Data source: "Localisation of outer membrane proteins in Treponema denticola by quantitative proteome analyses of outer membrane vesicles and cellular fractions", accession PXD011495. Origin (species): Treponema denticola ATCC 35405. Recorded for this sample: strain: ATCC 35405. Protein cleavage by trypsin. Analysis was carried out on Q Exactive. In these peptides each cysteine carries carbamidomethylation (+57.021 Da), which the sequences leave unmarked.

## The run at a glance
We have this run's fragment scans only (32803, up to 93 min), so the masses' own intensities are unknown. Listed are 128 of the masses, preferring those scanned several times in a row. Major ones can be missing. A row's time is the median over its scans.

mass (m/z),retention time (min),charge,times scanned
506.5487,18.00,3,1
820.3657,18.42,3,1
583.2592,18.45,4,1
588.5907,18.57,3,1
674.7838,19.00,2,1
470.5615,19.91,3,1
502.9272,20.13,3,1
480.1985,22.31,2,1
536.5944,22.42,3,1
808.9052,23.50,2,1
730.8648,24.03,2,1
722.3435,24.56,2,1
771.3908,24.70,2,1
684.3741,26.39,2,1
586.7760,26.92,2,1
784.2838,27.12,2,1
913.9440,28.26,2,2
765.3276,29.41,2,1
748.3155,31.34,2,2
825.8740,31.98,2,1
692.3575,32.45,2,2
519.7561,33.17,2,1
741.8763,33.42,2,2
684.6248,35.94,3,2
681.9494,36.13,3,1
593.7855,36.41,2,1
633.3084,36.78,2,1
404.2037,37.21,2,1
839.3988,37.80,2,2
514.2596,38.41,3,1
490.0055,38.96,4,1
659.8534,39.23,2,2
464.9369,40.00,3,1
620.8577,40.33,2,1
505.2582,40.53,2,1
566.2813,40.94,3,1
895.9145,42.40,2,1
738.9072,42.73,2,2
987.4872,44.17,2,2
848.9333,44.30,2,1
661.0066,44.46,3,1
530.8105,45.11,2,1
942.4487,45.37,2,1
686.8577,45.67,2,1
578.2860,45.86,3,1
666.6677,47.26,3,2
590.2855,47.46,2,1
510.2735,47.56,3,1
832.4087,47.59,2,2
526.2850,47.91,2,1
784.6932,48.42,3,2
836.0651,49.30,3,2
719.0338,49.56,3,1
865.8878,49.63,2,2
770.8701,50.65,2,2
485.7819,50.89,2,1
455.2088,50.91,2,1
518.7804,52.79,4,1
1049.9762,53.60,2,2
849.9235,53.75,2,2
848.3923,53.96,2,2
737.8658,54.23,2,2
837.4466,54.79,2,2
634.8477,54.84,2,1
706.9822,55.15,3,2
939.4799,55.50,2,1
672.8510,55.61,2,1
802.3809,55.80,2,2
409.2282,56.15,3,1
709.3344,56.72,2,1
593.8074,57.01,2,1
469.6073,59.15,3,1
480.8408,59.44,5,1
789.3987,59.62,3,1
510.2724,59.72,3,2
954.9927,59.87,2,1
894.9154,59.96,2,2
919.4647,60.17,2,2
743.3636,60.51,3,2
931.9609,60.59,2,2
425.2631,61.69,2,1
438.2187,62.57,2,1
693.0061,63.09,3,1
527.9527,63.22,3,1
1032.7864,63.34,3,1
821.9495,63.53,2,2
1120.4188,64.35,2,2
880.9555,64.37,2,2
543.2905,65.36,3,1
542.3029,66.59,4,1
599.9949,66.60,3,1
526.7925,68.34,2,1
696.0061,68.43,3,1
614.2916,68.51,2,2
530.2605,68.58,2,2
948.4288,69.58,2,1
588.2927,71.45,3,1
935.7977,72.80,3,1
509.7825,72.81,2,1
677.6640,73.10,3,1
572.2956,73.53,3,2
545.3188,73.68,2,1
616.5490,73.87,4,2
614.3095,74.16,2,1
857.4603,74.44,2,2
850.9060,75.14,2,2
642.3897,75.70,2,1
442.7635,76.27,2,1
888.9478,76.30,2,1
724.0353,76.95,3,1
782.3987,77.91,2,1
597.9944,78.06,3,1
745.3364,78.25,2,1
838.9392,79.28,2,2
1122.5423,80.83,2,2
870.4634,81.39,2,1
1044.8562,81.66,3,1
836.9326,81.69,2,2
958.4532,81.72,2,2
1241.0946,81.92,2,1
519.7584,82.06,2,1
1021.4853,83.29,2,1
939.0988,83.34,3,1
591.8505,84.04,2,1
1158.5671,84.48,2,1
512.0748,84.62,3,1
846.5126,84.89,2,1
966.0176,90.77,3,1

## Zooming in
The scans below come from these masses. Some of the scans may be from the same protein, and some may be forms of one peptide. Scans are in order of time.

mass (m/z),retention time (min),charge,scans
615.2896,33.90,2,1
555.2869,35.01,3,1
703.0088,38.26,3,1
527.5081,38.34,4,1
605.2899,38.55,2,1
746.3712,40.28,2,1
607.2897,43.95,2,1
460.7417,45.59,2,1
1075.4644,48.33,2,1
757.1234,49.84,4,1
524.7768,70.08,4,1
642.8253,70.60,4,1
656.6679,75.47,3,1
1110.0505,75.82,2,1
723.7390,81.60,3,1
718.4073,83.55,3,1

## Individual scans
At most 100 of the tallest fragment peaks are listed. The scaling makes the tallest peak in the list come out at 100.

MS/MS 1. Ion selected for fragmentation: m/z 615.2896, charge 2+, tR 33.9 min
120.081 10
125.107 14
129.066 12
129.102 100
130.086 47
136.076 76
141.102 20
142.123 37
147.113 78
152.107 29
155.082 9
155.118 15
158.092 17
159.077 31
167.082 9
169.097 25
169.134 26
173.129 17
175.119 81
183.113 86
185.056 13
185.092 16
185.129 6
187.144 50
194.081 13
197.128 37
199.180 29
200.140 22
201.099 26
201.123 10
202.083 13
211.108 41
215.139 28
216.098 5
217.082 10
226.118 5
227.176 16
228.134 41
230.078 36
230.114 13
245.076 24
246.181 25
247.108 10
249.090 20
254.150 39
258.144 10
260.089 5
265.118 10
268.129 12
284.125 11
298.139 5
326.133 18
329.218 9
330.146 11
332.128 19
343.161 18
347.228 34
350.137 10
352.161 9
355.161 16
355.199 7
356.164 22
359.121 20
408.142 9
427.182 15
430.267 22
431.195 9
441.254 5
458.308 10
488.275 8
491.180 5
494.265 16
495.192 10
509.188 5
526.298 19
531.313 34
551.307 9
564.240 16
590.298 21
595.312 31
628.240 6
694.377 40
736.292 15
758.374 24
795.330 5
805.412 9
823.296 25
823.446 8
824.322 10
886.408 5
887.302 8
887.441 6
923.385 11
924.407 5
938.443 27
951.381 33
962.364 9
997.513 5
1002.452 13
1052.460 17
Interpretation: LNDEYTM(+15.99)TVK [firm, 99%]
Protein: Peptidase T (pepT, Q73P74)
Ion assignments:
* 129.102 = y1-H2O
* 147.113 = y1
* 136.076 = immonium Y
* 130.086 = y1-NH3
* 211.108 = b2-NH3
* 228.134 = b2
* 694.377 = y6-CH4SO
* 347.228 = y3
* 531.313 = y5-CH4SO
* 595.312 = y5
* 938.443 = y8-CH4SO
* 246.181 = y2
* 758.374 = y6
* 200.140 = a2
* 430.267 = y4-CH4SO
* 359.121 = NDE internal
* 332.128 = TM(+15.99)T-H2O internal
* 326.133 = b3-NH3
* 343.161 = b3
* 494.265 = y4
* 1002.452 = y8
* 350.137 = TM(+15.99)T internal
* 408.142 = DEY internal
* 329.218 = y3-H2O
* 509.188 = DEYT internal

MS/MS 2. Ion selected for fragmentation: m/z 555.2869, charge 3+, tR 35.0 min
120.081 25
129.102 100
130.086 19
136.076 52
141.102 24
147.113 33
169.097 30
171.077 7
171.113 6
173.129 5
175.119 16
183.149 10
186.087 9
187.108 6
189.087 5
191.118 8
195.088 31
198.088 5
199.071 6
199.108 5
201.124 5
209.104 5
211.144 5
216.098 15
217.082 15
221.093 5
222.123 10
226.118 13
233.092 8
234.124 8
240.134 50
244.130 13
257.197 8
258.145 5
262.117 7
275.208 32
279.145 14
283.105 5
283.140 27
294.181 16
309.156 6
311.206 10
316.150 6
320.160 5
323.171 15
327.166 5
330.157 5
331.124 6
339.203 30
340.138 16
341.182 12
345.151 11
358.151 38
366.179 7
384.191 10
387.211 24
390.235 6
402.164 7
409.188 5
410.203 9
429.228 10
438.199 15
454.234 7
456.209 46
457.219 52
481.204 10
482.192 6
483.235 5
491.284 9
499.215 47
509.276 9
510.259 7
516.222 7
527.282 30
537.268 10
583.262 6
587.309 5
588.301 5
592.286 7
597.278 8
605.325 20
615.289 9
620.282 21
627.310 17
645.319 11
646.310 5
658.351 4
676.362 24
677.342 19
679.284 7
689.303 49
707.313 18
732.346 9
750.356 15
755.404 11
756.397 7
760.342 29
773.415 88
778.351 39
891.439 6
Interpretation: HGYVYSAIPANTDKK [firm, 99%]
Protein: Peptidase T (pepT, Q73P74)
Ion assignments:
* 129.102 = y1-H2O
* 773.415 = y7
* 136.076 = immonium Y
* 457.219 = b4
* 689.303 = b6-H2O
* 499.215 = PANTD internal
* 778.351 = b7
* 358.151 = b3
* 147.113 = y1
* 275.208 = y2
* 195.088 = b2
* 169.097 = PA internal
* 760.342 = b7-H2O
* 283.140 = PAN internal
* 387.211 = y7^2
* 141.102 = PA-CO internal
* 676.362 = y6
* 620.282 = b5
* 605.325 = y5
* 130.086 = y1-NH3
* 707.313 = b6
* 627.310 = PANTDK internal
* 340.138 = b3-H2O
* 216.098 = NT internal
* 217.082 = TD internal
* 750.356 = a7
* 244.130 = DK internal
* 345.151 = b6-H2O^2
* 755.404 = y7-H2O
* 183.149 = IP-CO internal
* 384.191 = PANT internal
* 491.284 = y4
* 186.087 = AN internal
* 257.197 = y2-H2O
* 402.164 = ANTD internal
* 592.286 = a5
* 199.071 = TD-H2O internal
* 187.108 = y3-NH3^2
* 390.235 = y3
* 891.439 = b8
* 331.124 = NTD internal
* 330.157 = a3
* 198.088 = NT-H2O internal
* 211.144 = IP internal
* 588.301 = y5-NH3
* 320.160 = GYV internal
* 221.093 = GY internal
* 189.087 = TD-CO internal
* 587.309 = y5-H2O
* 658.351 = y6-H2O

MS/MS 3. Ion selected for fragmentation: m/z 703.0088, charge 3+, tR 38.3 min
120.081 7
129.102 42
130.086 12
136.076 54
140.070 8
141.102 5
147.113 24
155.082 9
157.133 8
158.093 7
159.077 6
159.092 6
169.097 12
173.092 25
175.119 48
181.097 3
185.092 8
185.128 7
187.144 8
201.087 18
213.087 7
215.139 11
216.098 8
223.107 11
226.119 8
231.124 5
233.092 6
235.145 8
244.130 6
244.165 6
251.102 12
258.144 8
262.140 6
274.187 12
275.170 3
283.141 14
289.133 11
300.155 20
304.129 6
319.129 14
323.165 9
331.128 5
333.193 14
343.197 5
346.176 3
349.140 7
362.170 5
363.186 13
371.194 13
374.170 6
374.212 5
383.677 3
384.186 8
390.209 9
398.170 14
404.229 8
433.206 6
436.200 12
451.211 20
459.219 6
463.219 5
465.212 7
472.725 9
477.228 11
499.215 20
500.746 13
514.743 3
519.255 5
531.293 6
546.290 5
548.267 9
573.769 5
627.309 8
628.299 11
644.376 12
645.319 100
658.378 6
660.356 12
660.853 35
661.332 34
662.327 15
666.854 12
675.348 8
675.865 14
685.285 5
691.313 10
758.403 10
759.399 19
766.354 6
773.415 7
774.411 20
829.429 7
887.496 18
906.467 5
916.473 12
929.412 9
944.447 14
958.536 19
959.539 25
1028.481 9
Interpretation: AEQDKHGYVYSAIPANTDK [firm, 99%]
Protein: Peptidase T (pepT, Q73P74)
Ion assignments:
* 645.319 = y6
* 136.076 = immonium Y
* 129.102 = y1-H2O
* 173.092 = a2
* 147.113 = y1
* 499.215 = PANTD internal
* 201.087 = b2
* 662.327 = y12-H2O^2
* 283.141 = PAN internal
* 363.186 = y3
* 371.194 = y7-NH3^2
* 916.473 = y9
* 130.086 = y1-NH3
* 628.299 = y6-NH3
* 477.228 = y4
* 758.403 = y7
* 691.313 = b6-H2O
* 548.267 = y5
* 323.165 = y6^2
* 1028.481 = b9
* 929.412 = b8
* 384.186 = PANT internal
* 627.309 = y6-H2O
* 465.212 = b8^2
* 766.354 = b7
* 459.219 = y4-H2O
* 262.140 = y2
* 244.130 = y2-H2O
* 383.677 = b7^2
* 514.743 = b9^2

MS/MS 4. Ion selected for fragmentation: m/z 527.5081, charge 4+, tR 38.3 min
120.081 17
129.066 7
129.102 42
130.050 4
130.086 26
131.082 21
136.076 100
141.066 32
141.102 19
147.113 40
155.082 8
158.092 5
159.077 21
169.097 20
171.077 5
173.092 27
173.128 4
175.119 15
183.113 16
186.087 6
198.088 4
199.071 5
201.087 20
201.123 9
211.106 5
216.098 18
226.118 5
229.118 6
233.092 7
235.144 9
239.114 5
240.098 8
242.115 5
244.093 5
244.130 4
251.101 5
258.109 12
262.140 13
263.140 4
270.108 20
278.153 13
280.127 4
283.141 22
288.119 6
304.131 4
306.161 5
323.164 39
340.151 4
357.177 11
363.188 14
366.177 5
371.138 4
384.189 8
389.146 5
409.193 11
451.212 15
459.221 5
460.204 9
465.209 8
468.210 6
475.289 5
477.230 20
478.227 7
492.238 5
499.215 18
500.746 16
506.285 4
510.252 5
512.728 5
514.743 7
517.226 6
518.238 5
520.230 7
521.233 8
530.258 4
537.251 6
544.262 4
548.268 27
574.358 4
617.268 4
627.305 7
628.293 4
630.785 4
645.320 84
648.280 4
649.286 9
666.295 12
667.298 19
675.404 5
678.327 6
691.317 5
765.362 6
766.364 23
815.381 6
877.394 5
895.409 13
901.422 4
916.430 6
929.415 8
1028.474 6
Same neutral mass as scan 3, at another charge and at about the same time. Shared peaks include scan 3's b9^2, y1, y2, y3, y4, y5, y6 and y6^2.
Interpretation: AEQDKHGYVYSAIPANTDK [firm, 99%]
Protein: Peptidase T (pepT, Q73P74)
Ion assignments:
* 136.076 = immonium Y
* 645.320 = y6
* 129.102 = y1-H2O
* 147.113 = y1
* 323.164 = y6^2
* 141.066 = SA-H2O internal
* 173.092 = a2
* 548.268 = y5
* 130.086 = y1-NH3
* 283.141 = PAN internal
* 131.082 = SA-CO internal
* 159.077 = SA internal
* 169.097 = PA internal
* 477.230 = y4
* 201.087 = b2
* 141.102 = PA-CO internal
* 499.215 = PANTD internal
* 216.098 = NT internal
* 363.188 = y3
* 262.140 = y2
* 258.109 = EQ internal
* 460.204 = y4-NH3
* 235.144 = YV-CO internal
* 465.209 = b8^2
* 384.189 = PANT internal
* 929.415 = b8
* 240.098 = EQ-H2O internal
* 233.092 = YS-H2O internal
* 627.305 = y6-H2O
* 514.743 = b9^2
* 186.087 = AN internal
* 1028.474 = b9
* 459.221 = y4-H2O
* 251.101 = YS internal
* 691.317 = b6-H2O
* 158.092 = AN-CO internal
* 244.093 = QD internal
* 530.258 = y5-H2O
* 628.293 = y6-NH3
* 198.088 = NT-H2O internal
* 901.422 = a8
* 630.785 = b11-H2O^2
* 244.130 = y2-H2O
* 544.262 = b15^3
* 263.140 = YV internal

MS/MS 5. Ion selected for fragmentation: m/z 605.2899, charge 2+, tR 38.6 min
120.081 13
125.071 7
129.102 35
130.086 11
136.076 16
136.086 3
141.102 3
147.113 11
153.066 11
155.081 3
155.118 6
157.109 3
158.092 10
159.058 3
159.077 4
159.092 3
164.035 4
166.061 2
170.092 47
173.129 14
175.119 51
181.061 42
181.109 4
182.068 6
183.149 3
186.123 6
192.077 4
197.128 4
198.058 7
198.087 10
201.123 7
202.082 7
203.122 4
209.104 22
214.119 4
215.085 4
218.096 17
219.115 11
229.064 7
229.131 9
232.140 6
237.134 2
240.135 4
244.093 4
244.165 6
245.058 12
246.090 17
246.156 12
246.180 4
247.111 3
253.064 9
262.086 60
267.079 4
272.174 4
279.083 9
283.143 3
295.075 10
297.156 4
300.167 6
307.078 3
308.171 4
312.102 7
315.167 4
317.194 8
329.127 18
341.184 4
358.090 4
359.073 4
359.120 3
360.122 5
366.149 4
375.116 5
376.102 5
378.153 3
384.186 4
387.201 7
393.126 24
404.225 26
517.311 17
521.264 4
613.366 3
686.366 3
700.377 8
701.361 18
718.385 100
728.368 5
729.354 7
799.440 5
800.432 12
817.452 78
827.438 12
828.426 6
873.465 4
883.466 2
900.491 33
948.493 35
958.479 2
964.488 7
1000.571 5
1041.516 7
Interpretation: NM(+15.99)MVNSLSAAR [good, 95%]
Protein: Peptidase T (pepT, Q73P74)
Ion assignments:
* 718.385 = y7
* 817.452 = y8
* 262.086 = b2
* 175.119 = y1
* 948.493 = y9
* 404.225 = y4
* 393.126 = b3
* 701.361 = y7-NH3
* 329.127 = b3-CH4SO
* 517.311 = y5
* 173.129 = SL-CO internal
* 245.058 = b2-NH3
* 246.156 = y2
* 800.432 = y8-NH3
* 158.092 = y1-NH3
* 198.087 = b2-CH4SO
* 229.131 = y2-NH3
* 279.083 = M(+15.99)M internal
* 700.377 = y7-H2O
* 317.194 = y3
* 387.201 = y4-NH3
* 201.123 = SL internal
* 202.082 = NS internal
* 300.167 = y3-NH3
* 186.123 = VN-CO internal
* 376.102 = b3-NH3
* 375.116 = b3-H2O
* 799.440 = y8-H2O
* 214.119 = VN internal
* 297.156 = NSL-H2O internal
* 159.077 = SA internal
* 315.167 = NSL internal
* 378.153 = M(+15.99)MV internal
* 157.109 = y1-H2O

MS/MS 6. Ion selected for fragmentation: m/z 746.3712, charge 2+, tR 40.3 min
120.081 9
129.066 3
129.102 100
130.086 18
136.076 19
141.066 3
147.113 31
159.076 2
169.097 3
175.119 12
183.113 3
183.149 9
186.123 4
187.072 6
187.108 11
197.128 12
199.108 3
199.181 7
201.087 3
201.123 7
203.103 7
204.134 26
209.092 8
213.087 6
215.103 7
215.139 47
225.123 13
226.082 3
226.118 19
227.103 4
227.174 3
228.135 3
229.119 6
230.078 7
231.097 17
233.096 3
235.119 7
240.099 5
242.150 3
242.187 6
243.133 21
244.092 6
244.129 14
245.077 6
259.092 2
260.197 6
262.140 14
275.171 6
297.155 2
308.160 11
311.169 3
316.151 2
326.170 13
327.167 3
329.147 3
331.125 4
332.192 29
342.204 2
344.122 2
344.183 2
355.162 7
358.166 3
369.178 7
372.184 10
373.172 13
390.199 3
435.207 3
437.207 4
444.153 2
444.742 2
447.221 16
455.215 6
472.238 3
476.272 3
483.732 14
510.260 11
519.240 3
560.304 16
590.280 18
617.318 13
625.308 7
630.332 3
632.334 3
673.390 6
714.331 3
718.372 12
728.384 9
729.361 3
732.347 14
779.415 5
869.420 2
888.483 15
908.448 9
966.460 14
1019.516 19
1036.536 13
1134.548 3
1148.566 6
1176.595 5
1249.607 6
Interpretation: ELTEMGLKAEQDK [firm, 99%]
Protein: Peptidase T (pepT, Q73P74)
Ion assignments:
* 129.102 = y1-H2O
* 215.139 = a2
* 147.113 = y1
* 243.133 = b2
* 1019.516 = y9
* 130.086 = y1-NH3
* 590.280 = y5
* 888.483 = y8
* 244.129 = y2-H2O
* 262.140 = y2
* 326.170 = b3-H2O
* 373.172 = y3-NH3
* 225.123 = b2-H2O
* 718.372 = y6
* 510.260 = y9^2
* 372.184 = y3-H2O
* 625.308 = y11^2
* 455.215 = b4-H2O
* 1148.566 = y10
* 1249.607 = y11
* 519.240 = y4
* 390.199 = y3
* 329.147 = AEQ internal
* 444.742 = y8^2
* 344.183 = b3

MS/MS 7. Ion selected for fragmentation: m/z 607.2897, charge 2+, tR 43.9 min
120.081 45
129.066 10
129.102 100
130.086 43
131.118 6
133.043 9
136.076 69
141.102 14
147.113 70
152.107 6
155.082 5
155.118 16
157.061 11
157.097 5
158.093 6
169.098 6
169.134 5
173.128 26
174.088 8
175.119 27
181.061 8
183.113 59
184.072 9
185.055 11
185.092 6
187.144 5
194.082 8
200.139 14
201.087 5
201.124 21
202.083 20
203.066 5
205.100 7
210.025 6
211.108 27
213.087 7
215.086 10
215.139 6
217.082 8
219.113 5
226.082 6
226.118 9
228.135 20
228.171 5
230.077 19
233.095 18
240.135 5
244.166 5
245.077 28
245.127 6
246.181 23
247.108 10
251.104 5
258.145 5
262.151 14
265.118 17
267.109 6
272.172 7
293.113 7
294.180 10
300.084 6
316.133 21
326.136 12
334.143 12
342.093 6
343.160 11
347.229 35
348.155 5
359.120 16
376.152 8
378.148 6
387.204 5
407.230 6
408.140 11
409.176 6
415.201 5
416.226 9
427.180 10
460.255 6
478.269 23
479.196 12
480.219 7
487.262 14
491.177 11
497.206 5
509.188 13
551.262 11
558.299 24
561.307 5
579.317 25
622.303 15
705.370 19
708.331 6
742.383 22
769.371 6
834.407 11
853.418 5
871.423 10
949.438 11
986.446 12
Against scan 1, this peptide measures about 16.00 Da lighter. Shared peaks include that scan's b2, b3, y1, y2 and y3. Shifted by that mass: scan 1's y4 to 478.269, y5 to 579.317, y6 to 742.383, y8 to 986.446.
Interpretation: LNDEYTMTVK [firm, 99%]
Protein: Peptidase T (pepT, Q73P74)
Ion assignments:
* 129.102 = y1-H2O
* 147.113 = y1
* 136.076 = immonium Y
* 130.086 = y1-NH3
* 347.229 = y3
* 211.108 = b2-NH3
* 579.317 = y5
* 246.181 = y2
* 478.269 = y4
* 742.383 = y6
* 316.133 = TMT-H2O internal
* 228.135 = b2
* 359.120 = NDE internal
* 200.139 = a2
* 509.188 = DEYT internal
* 334.143 = TMT internal
* 986.446 = y8
* 326.136 = b3-NH3
* 408.140 = DEY internal
* 343.160 = b3
* 871.423 = y7
* 460.255 = y4-H2O
* 497.206 = YTMT internal
* 853.418 = y7-H2O
* 561.307 = y5-H2O
* 228.171 = y2-H2O

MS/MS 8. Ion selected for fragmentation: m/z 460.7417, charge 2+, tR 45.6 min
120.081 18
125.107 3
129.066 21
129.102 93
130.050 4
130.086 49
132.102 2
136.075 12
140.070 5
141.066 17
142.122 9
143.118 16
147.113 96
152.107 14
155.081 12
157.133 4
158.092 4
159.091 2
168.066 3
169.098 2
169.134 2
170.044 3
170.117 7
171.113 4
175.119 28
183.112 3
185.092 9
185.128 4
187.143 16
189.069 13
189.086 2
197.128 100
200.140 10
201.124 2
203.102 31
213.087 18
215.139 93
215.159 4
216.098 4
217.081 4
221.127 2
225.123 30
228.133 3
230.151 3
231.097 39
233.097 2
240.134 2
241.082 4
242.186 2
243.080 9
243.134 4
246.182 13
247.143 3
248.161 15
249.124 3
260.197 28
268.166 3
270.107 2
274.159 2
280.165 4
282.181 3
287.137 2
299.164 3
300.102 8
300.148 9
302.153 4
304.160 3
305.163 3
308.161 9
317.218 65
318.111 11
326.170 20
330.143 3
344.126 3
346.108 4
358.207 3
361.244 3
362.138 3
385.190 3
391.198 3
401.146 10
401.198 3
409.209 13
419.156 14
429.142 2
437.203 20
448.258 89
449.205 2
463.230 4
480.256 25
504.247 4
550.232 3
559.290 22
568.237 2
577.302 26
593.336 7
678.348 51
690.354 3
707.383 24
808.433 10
Compared with scan 6, the neutral mass is about 571.26 Da lighter. Recurring here: scan 6's b2 and y1. Moved by the same mass: scan 6's y8 to 317.218 (y3 here), y9 to 448.258 (y4 here), y10 to 577.302 (y5 here), y11 to 678.348 (y6 here).
Interpretation: ELTEMGLK [firm, 99%]
Protein: Peptidase T (pepT, Q73P74)
Ion assignments:
* 147.113 = y1
* 129.102 = y1-H2O
* 215.139 = a2
* 448.258 = y4
* 317.218 = y3
* 678.348 = y6
* 130.086 = y1-NH3
* 231.097 = TE internal
* 203.102 = TE-CO internal
* 225.123 = b2-H2O
* 260.197 = y2
* 577.302 = y5
* 559.290 = y5-H2O
* 326.170 = b3-H2O
* 213.087 = TE-H2O internal
* 143.118 = GL-CO internal
* 419.156 = TEMG internal
* 189.069 = MG internal
* 318.111 = EMG internal
* 300.102 = EMG-H2O internal
* 171.113 = GL internal
* 302.153 = MGL internal
* 243.134 = b2
* 362.138 = TEM internal
* 344.126 = TEM-H2O internal
* 242.186 = y2-H2O

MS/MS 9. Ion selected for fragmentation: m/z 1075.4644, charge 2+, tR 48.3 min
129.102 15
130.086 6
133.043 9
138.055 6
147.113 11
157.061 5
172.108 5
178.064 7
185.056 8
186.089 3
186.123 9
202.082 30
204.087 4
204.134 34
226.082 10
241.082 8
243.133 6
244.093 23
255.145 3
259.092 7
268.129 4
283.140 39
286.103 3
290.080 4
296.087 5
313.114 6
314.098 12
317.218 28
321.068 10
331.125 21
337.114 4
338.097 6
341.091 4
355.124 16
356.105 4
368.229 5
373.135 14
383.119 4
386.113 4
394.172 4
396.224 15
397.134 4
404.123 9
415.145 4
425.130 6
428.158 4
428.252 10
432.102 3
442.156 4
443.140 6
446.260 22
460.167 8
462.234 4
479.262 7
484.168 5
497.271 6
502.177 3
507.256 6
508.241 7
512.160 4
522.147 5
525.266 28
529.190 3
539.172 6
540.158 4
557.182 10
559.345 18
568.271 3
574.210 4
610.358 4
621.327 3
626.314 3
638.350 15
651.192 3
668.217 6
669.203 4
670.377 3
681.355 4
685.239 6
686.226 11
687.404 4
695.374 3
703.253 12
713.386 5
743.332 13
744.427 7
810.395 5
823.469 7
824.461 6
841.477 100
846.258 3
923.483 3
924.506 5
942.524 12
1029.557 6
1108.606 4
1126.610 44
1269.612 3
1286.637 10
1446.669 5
Interpretation: SNEENECCPSTPGQLELGK picked at isotope +1 [firm, 99%]
Protein: Peptidase T (pepT, Q73P74)
Ion assignments:
* 841.477 = y8
* 1126.610 = y11
* 283.140 = PGQ internal
* 204.134 = y2
* 202.082 = b2
* 525.266 = PGQLE internal
* 317.218 = y3
* 244.093 = NE internal
* 446.260 = y4
* 331.125 = b3
* 559.345 = y5
* 355.124 = NEE-H2O internal
* 638.350 = PGQLEL internal
* 129.102 = y1-H2O
* 396.224 = PGQL internal
* 373.135 = NEE internal
* 314.098 = b3-NH3
* 703.253 = b6
* 942.524 = y9
* 686.226 = b6-NH3
* 147.113 = y1
* 226.082 = NE-H2O internal
* 428.252 = y4-H2O
* 321.068 = CC internal
* 557.182 = b5-NH3
* 1286.637 = y12
* 133.043 = immonium C(cam)
* 404.123 = NEC internal
* 186.123 = y2-H2O
* 241.082 = EE-H2O internal
* 185.056 = b2-NH3
* 460.167 = b4
* 744.427 = y7
* 259.092 = EE internal
* 823.469 = y8-H2O
* 313.114 = b3-H2O
* 130.086 = y1-NH3
* 243.133 = LE internal
* 1029.557 = y10
* 685.239 = b6-H2O
* 443.140 = b4-NH3
* 1446.669 = y13
* 924.506 = y9-H2O
* 290.080 = EC internal
* 442.156 = b4-H2O
* 574.210 = b5
* 687.404 = y6
* 1108.606 = y11-H2O
* 386.113 = NEC-H2O internal
* 846.258 = b7-NH3
* 502.177 = EENE internal
* 670.377 = y6-NH3
* 568.271 = PSTPGQ internal
* 186.089 = GQ internal
* 1269.612 = y12-NH3

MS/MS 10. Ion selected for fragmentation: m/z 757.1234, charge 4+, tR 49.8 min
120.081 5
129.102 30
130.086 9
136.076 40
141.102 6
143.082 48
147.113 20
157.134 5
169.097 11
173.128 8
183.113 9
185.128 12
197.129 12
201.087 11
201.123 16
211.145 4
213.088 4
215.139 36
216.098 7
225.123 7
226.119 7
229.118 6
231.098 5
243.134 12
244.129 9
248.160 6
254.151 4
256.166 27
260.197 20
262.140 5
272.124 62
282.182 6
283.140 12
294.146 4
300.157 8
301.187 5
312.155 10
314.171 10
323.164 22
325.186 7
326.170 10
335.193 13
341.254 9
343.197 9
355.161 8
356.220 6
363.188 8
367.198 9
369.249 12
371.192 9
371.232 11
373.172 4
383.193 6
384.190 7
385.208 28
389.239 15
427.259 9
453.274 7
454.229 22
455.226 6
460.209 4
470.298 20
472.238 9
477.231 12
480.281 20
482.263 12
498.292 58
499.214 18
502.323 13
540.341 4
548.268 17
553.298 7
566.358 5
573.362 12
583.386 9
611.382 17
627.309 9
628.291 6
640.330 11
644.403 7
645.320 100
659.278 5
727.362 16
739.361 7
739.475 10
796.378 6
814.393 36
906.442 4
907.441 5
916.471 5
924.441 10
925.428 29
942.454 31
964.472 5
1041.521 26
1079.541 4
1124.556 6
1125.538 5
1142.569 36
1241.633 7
Interpretation: ELTEM(+15.99)GLKAEQDKHGYVYSAIPANTDK picked at isotope +1 [good, 90%]
Protein: Peptidase T (pepT, Q73P74)
Ion assignments:
* 645.320 = y6
* 136.076 = immonium Y
* 215.139 = a2
* 129.102 = y1-H2O
* 323.164 = y6^2
* 147.113 = y1
* 499.214 = PANTD internal
* 548.268 = y5
* 243.134 = b2
* 283.140 = PAN internal
* 477.231 = y4
* 326.170 = b3-H2O
* 130.086 = y1-NH3
* 371.192 = y7-NH3^2
* 627.309 = y6-H2O
* 244.129 = y2-H2O
* 363.188 = y3
* 384.190 = PANT internal
* 225.123 = b2-H2O
* 628.291 = y6-NH3
* 282.182 = AIP internal
* 916.471 = y9
* 262.140 = y2
* 964.472 = b17-H2O^2
* 1079.541 = y10
* 460.209 = y4-NH3

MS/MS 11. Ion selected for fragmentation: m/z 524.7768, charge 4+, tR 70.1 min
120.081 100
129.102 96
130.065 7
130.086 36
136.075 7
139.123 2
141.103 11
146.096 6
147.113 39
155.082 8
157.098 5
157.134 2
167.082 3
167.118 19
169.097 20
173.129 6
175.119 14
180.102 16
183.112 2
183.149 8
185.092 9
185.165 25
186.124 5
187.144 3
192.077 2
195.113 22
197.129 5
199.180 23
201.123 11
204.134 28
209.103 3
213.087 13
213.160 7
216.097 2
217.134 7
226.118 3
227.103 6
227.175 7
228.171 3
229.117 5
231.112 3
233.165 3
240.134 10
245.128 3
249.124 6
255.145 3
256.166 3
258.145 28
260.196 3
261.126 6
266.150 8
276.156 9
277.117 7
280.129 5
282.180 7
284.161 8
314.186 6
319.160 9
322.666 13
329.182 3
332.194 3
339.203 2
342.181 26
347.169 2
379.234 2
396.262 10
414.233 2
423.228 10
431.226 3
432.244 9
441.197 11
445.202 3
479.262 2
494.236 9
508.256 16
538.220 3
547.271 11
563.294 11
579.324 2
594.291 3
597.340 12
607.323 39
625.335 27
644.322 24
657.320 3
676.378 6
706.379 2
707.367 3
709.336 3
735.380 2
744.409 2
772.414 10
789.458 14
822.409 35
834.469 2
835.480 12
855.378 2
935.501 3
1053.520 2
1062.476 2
Interpretation: KVPAIGFIAHMDTAPDLDGK [good, 90%]
Protein: Peptidase T (pepT, Q73P74)
Ion assignments:
* 120.081 = immonium F
* 129.102 = y1-H2O
* 147.113 = y1
* 130.086 = y1-NH3
* 204.134 = y2
* 644.322 = y6
* 322.666 = y6^2
* 547.271 = y5
* 441.197 = PDLD internal
* 396.262 = b4
* 319.160 = y3
* 432.244 = y4
* 282.180 = PAI internal
* 186.124 = y2-H2O
* 332.194 = FIA internal
* 228.171 = b2
* 339.203 = PAIG internal
* 1062.476 = y10
* 414.233 = y4-H2O
* 379.234 = b4-NH3

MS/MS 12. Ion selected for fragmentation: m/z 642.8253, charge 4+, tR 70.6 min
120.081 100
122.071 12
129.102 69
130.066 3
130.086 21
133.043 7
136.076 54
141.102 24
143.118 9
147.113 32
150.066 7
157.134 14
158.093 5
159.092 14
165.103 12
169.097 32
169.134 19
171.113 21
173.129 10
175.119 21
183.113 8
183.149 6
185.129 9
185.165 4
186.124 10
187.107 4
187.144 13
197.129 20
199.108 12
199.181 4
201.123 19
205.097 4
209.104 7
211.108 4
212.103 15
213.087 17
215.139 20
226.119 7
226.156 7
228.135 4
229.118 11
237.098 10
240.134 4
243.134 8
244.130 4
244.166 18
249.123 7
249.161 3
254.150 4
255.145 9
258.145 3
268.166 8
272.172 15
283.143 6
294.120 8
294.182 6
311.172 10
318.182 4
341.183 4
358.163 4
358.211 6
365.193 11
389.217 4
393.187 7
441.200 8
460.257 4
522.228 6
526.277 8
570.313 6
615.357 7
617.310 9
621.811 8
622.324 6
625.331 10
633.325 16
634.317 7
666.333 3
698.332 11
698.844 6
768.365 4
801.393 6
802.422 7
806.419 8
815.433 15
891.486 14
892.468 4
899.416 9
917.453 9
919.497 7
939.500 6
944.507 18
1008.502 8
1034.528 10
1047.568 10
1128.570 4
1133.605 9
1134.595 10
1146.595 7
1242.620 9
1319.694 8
Interpretation: VPAIGFIAHMDTAPDLDGKCVNPK picked at isotope +2 [good, 90%]
Protein: Peptidase T (pepT, Q73P74)
Ion assignments:
* 120.081 = immonium F
* 129.102 = y1-H2O
* 147.113 = y1
* 130.086 = y1-NH3
* 197.129 = b2
* 169.134 = a2
* 244.166 = y2
* 311.172 = VNP internal
* 617.310 = y5
* 899.416 = y16^2
* 917.453 = y8
* 1242.620 = y11
* 441.200 = PDLD internal
* 268.166 = b3
* 621.811 = y11^2
* 226.156 = y2-H2O
* 802.422 = y7
* 133.043 = immonium C(cam)
* 698.844 = y13-H2O^2
* 358.211 = y3
* 318.182 = IGF internal
* 389.217 = AIGF internal
* 341.183 = y3-NH3

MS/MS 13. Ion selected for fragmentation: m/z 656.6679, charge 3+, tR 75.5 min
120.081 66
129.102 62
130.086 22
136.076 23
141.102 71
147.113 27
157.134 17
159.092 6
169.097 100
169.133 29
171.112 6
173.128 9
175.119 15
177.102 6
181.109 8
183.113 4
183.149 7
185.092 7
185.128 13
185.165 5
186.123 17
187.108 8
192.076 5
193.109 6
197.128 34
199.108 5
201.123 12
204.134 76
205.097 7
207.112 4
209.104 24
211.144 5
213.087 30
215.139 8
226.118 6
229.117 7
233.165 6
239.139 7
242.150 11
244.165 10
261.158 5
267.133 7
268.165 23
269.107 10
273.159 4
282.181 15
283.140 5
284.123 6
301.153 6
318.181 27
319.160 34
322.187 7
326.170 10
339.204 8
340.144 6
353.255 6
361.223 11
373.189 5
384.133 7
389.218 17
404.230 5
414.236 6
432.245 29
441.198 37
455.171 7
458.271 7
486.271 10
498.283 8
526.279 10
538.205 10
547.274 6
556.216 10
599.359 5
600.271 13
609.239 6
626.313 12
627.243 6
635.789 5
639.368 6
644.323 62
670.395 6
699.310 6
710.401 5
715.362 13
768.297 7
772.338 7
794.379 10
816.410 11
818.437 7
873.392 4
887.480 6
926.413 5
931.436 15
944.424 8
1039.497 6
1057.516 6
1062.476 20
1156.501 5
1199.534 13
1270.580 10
Relative to scan 11, this peptide measures about 128.10 Da lighter. The peaks in common include scan 11's y1, y2, y3, y4, y5, y6 and y10. Moved by the same mass: that scan's b4 to 268.165 (b3 here).
Interpretation: VPAIGFIAHMDTAPDLDGK [firm, 99%]
Protein: Peptidase T (pepT, Q73P74)
Ion assignments:
* 204.134 = y2
* 120.081 = immonium F
* 129.102 = y1-H2O
* 644.323 = y6
* 441.198 = PDLD internal
* 319.160 = y3
* 197.128 = b2
* 169.133 = a2
* 432.245 = y4
* 318.181 = IGF internal
* 147.113 = y1
* 268.165 = b3
* 130.086 = y1-NH3
* 1062.476 = y10
* 186.123 = y2-H2O
* 389.218 = AIGF internal
* 931.436 = y9
* 282.181 = PAI internal
* 600.271 = y11^2
* 715.362 = y7
* 1199.534 = y11
* 626.313 = y6-H2O
* 242.150 = AIG internal
* 816.410 = y8
* 486.271 = PAIGF internal
* 326.170 = PDL internal
* 1270.580 = y12
* 794.379 = y15^2
* 187.108 = y2-NH3
* 339.204 = PAIG internal
* 322.187 = IAH internal
* 455.171 = AHMD internal
* 384.133 = HMD internal
* 284.123 = APD internal
* 414.236 = y4-H2O
* 301.153 = y3-H2O
* 547.274 = y5
* 340.144 = AHM internal
* 599.359 = PAIGFI internal
* 635.789 = y12^2

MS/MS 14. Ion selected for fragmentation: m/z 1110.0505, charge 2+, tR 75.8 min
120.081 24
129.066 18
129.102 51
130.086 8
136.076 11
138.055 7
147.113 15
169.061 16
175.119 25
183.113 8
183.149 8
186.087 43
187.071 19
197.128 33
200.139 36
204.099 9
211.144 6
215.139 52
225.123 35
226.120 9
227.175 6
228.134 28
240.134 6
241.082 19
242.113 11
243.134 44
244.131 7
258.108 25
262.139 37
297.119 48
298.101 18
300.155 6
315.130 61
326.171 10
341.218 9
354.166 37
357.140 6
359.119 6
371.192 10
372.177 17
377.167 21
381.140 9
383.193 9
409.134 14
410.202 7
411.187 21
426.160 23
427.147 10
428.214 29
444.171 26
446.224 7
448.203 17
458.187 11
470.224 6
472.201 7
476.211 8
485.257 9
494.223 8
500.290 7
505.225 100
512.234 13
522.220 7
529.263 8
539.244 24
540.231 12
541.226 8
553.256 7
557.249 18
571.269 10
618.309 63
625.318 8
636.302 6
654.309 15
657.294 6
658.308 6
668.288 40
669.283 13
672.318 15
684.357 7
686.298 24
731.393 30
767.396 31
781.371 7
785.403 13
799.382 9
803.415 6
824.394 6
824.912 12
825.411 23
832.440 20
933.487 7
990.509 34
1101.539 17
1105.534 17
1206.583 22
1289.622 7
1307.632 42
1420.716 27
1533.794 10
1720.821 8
Interpretation: ELEGQEIITTDGTTLLGADDK [firm, 99%]
Protein: Peptidase T (pepT, Q73P74)
Ion assignments:
* 505.225 = y5
* 618.309 = y6
* 315.130 = EGQ internal
* 215.139 = a2
* 129.102 = y1-H2O
* 297.119 = EGQ-H2O internal
* 243.134 = b2
* 186.087 = GQ internal
* 1307.632 = y13
* 668.288 = b6-H2O
* 262.139 = y2
* 354.166 = b3-H2O
* 225.123 = b2-H2O
* 990.509 = y10
* 767.396 = y15^2
* 731.393 = y7
* 428.214 = LEGQ internal
* 1420.716 = y14
* 444.171 = EGQE internal
* 258.108 = QE internal
* 539.244 = b5-H2O
* 686.298 = b6
* 1206.583 = y12
* 377.167 = y3
* 411.187 = b4-H2O
* 832.440 = y8
* 187.071 = EG internal
* 129.066 = GA internal
* 372.177 = b3
* 1101.539 = prec-NH3^2
* 1105.534 = y11
* 448.203 = y4
* 169.061 = EG-H2O internal
* 147.113 = y1
* 540.231 = b5-NH3
* 371.192 = QEI internal
* 1533.794 = y15
* 799.382 = b7
* 130.086 = y1-NH3
* 244.131 = y2-H2O
* 1289.622 = y13-H2O
* 781.371 = b7-H2O
* 933.487 = y9
* 658.308 = a6
* 300.155 = LEG internal
* 359.119 = GADD internal
* 227.175 = II internal

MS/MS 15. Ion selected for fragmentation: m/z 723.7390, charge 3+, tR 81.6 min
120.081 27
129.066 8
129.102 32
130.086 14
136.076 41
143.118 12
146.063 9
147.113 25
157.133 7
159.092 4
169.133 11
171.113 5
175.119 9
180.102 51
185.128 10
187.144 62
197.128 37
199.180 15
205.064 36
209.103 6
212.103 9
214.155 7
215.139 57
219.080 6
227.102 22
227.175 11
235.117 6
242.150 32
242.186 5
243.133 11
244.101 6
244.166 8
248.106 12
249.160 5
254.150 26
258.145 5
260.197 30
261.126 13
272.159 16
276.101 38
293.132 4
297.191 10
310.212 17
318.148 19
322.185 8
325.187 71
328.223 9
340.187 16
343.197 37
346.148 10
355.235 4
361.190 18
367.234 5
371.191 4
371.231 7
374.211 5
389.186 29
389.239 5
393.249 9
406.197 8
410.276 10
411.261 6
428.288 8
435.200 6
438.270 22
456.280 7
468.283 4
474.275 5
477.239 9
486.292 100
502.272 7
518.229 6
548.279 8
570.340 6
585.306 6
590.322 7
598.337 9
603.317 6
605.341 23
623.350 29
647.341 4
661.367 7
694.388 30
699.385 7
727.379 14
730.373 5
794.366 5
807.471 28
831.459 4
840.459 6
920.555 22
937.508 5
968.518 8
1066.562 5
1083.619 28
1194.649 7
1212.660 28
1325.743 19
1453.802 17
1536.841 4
Interpretation: AGITIIM(+15.99)GAIEYLLAHPEIK [firm, 99%]
Protein: Peptidase T (pepT, Q73P74)
Ion assignments:
* 486.292 = y4
* 325.187 = b4-H2O
* 187.144 = IT-CO internal
* 215.139 = IT internal
* 136.076 = immonium Y
* 276.101 = M(+15.99)GA internal
* 343.197 = b4
* 197.128 = IT-H2O internal
* 205.064 = M(+15.99)G internal
* 242.150 = b3
* 129.102 = y1-H2O
* 694.388 = y6
* 260.197 = y2
* 623.350 = y5
* 389.186 = IM(+15.99)GA internal
* 807.471 = y7
* 1212.660 = y10
* 1083.619 = y9
* 254.150 = GIT-H2O internal
* 147.113 = y1
* 605.341 = y5-H2O
* 438.270 = b5-H2O
* 920.555 = y8
* 227.102 = PE internal
* 1325.743 = y11
* 318.148 = IM(+15.99)G internal
* 310.212 = ITI-H2O internal
* 1453.802 = y13
* 272.159 = GIT internal
* 340.187 = PEI internal
* 199.180 = II-CO internal
* 130.086 = y1-NH3
* 261.126 = IM(+15.99) internal
* 143.118 = GI-CO internal
* 227.175 = II internal
* 243.133 = IE internal
* 185.128 = AI internal
* 328.223 = ITI internal
* 428.288 = a5
* 322.185 = LAH internal
* 406.197 = IEY internal
* 129.066 = b2
* 1194.649 = y10-H2O
* 456.280 = b5
* 371.231 = y3-H2O
* 214.155 = a3
* 157.133 = AI-CO internal
* 209.103 = AH internal
* 435.200 = AHPE internal
* 235.117 = HP internal
* 389.239 = y3
* 374.211 = IIM(+15.99) internal
* 171.113 = GI internal
* 242.186 = y2-H2O
* 371.191 = GAIE internal
* 468.283 = y4-H2O
* 1536.841 = y14-CH4SO

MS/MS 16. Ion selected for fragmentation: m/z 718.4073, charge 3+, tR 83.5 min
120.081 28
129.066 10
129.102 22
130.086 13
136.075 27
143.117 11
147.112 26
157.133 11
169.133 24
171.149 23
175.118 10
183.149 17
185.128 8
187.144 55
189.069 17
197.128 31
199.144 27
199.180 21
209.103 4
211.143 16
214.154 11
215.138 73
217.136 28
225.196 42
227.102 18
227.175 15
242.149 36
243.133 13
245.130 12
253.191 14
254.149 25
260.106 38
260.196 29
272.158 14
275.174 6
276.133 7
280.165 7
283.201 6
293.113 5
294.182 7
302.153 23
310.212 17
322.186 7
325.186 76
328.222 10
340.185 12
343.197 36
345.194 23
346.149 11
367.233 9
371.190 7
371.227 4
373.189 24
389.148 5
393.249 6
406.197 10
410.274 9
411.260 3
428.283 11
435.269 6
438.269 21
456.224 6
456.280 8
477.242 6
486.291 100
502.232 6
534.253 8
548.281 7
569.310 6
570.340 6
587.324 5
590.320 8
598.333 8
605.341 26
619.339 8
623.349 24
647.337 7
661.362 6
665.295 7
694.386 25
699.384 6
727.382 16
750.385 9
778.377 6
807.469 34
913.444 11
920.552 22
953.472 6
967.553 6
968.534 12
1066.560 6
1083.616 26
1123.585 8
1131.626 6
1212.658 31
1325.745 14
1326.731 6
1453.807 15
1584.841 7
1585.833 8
Relative to scan 15, the neutral mass is about 16.00 Da lighter. Shared peaks include that scan's y5, y6, y7, y8, y9, y10, y11 and y13.
Interpretation: AGITIIMGAIEYLLAHPEIK [firm, 99%]
Protein: Peptidase T (pepT, Q73P74)
Ion assignments:
* 486.291 = y4
* 325.186 = b4-H2O
* 260.106 = MGA internal
* 343.197 = b4
* 242.149 = b3
* 807.469 = y7
* 1212.658 = y10
* 260.196 = y2
* 136.075 = immonium Y
* 147.112 = y1
* 1083.616 = y9
* 605.341 = y5-H2O
* 694.386 = y6
* 254.149 = GIT-H2O internal
* 623.349 = y5
* 373.189 = IMGA internal
* 302.153 = IMG internal
* 129.102 = y1-H2O
* 920.552 = y8
* 438.269 = b5-H2O
* 310.212 = ITI-H2O internal
* 1453.807 = y13
* 1325.745 = y11
* 272.158 = GIT internal
* 130.086 = y1-NH3
* 340.185 = PEI internal
* 428.283 = a5
* 214.154 = a3
* 406.197 = IEY internal
* 129.066 = b2
* 328.222 = ITI internal
* 1585.833 = y14 13C
* 456.280 = b5
* 322.186 = LAH internal
* 1584.841 = y14
* 371.190 = GAIE internal
* 477.242 = HPEI internal
* 435.269 = LLAH internal
* 371.227 = y3-H2O

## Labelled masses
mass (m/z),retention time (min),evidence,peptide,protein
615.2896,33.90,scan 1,LNDEYTM(+15.99)TVK,pepT
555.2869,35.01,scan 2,HGYVYSAIPANTDKK,pepT
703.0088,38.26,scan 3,AEQDKHGYVYSAIPANTDK,pepT
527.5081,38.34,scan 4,AEQDKHGYVYSAIPANTDK,pepT
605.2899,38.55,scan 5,NM(+15.99)MVNSLSAAR,pepT
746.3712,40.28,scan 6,ELTEMGLKAEQDK,pepT
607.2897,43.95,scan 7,LNDEYTMTVK,pepT
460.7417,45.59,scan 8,ELTEMGLK,pepT
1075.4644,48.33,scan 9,SNEENECCPSTPGQLELGK picked at isotope +1,pepT
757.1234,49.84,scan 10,ELTEM(+15.99)GLKAEQDKHGYVYSAIPANTDK picked at isotope +1,pepT
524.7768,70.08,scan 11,KVPAIGFIAHMDTAPDLDGK,pepT
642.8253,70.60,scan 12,VPAIGFIAHMDTAPDLDGKCVNPK picked at isotope +2,pepT
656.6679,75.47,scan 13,VPAIGFIAHMDTAPDLDGK,pepT
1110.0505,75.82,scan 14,ELEGQEIITTDGTTLLGADDK,pepT
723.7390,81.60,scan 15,AGITIIM(+15.99)GAIEYLLAHPEIK,pepT
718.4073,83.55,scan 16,AGITIIMGAIEYLLAHPEIK,pepT

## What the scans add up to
- Scans 1, 2, 3, 4, 5, 6, 7, 8, 9, 10, 11, 12, 13, 14, 15 and 16: 13 peptides of Peptidase T (pepT, Q73P74). These scans cover residues 17-35, 40-91, 102-111, 118-158 and 226-236 of its 401 residues.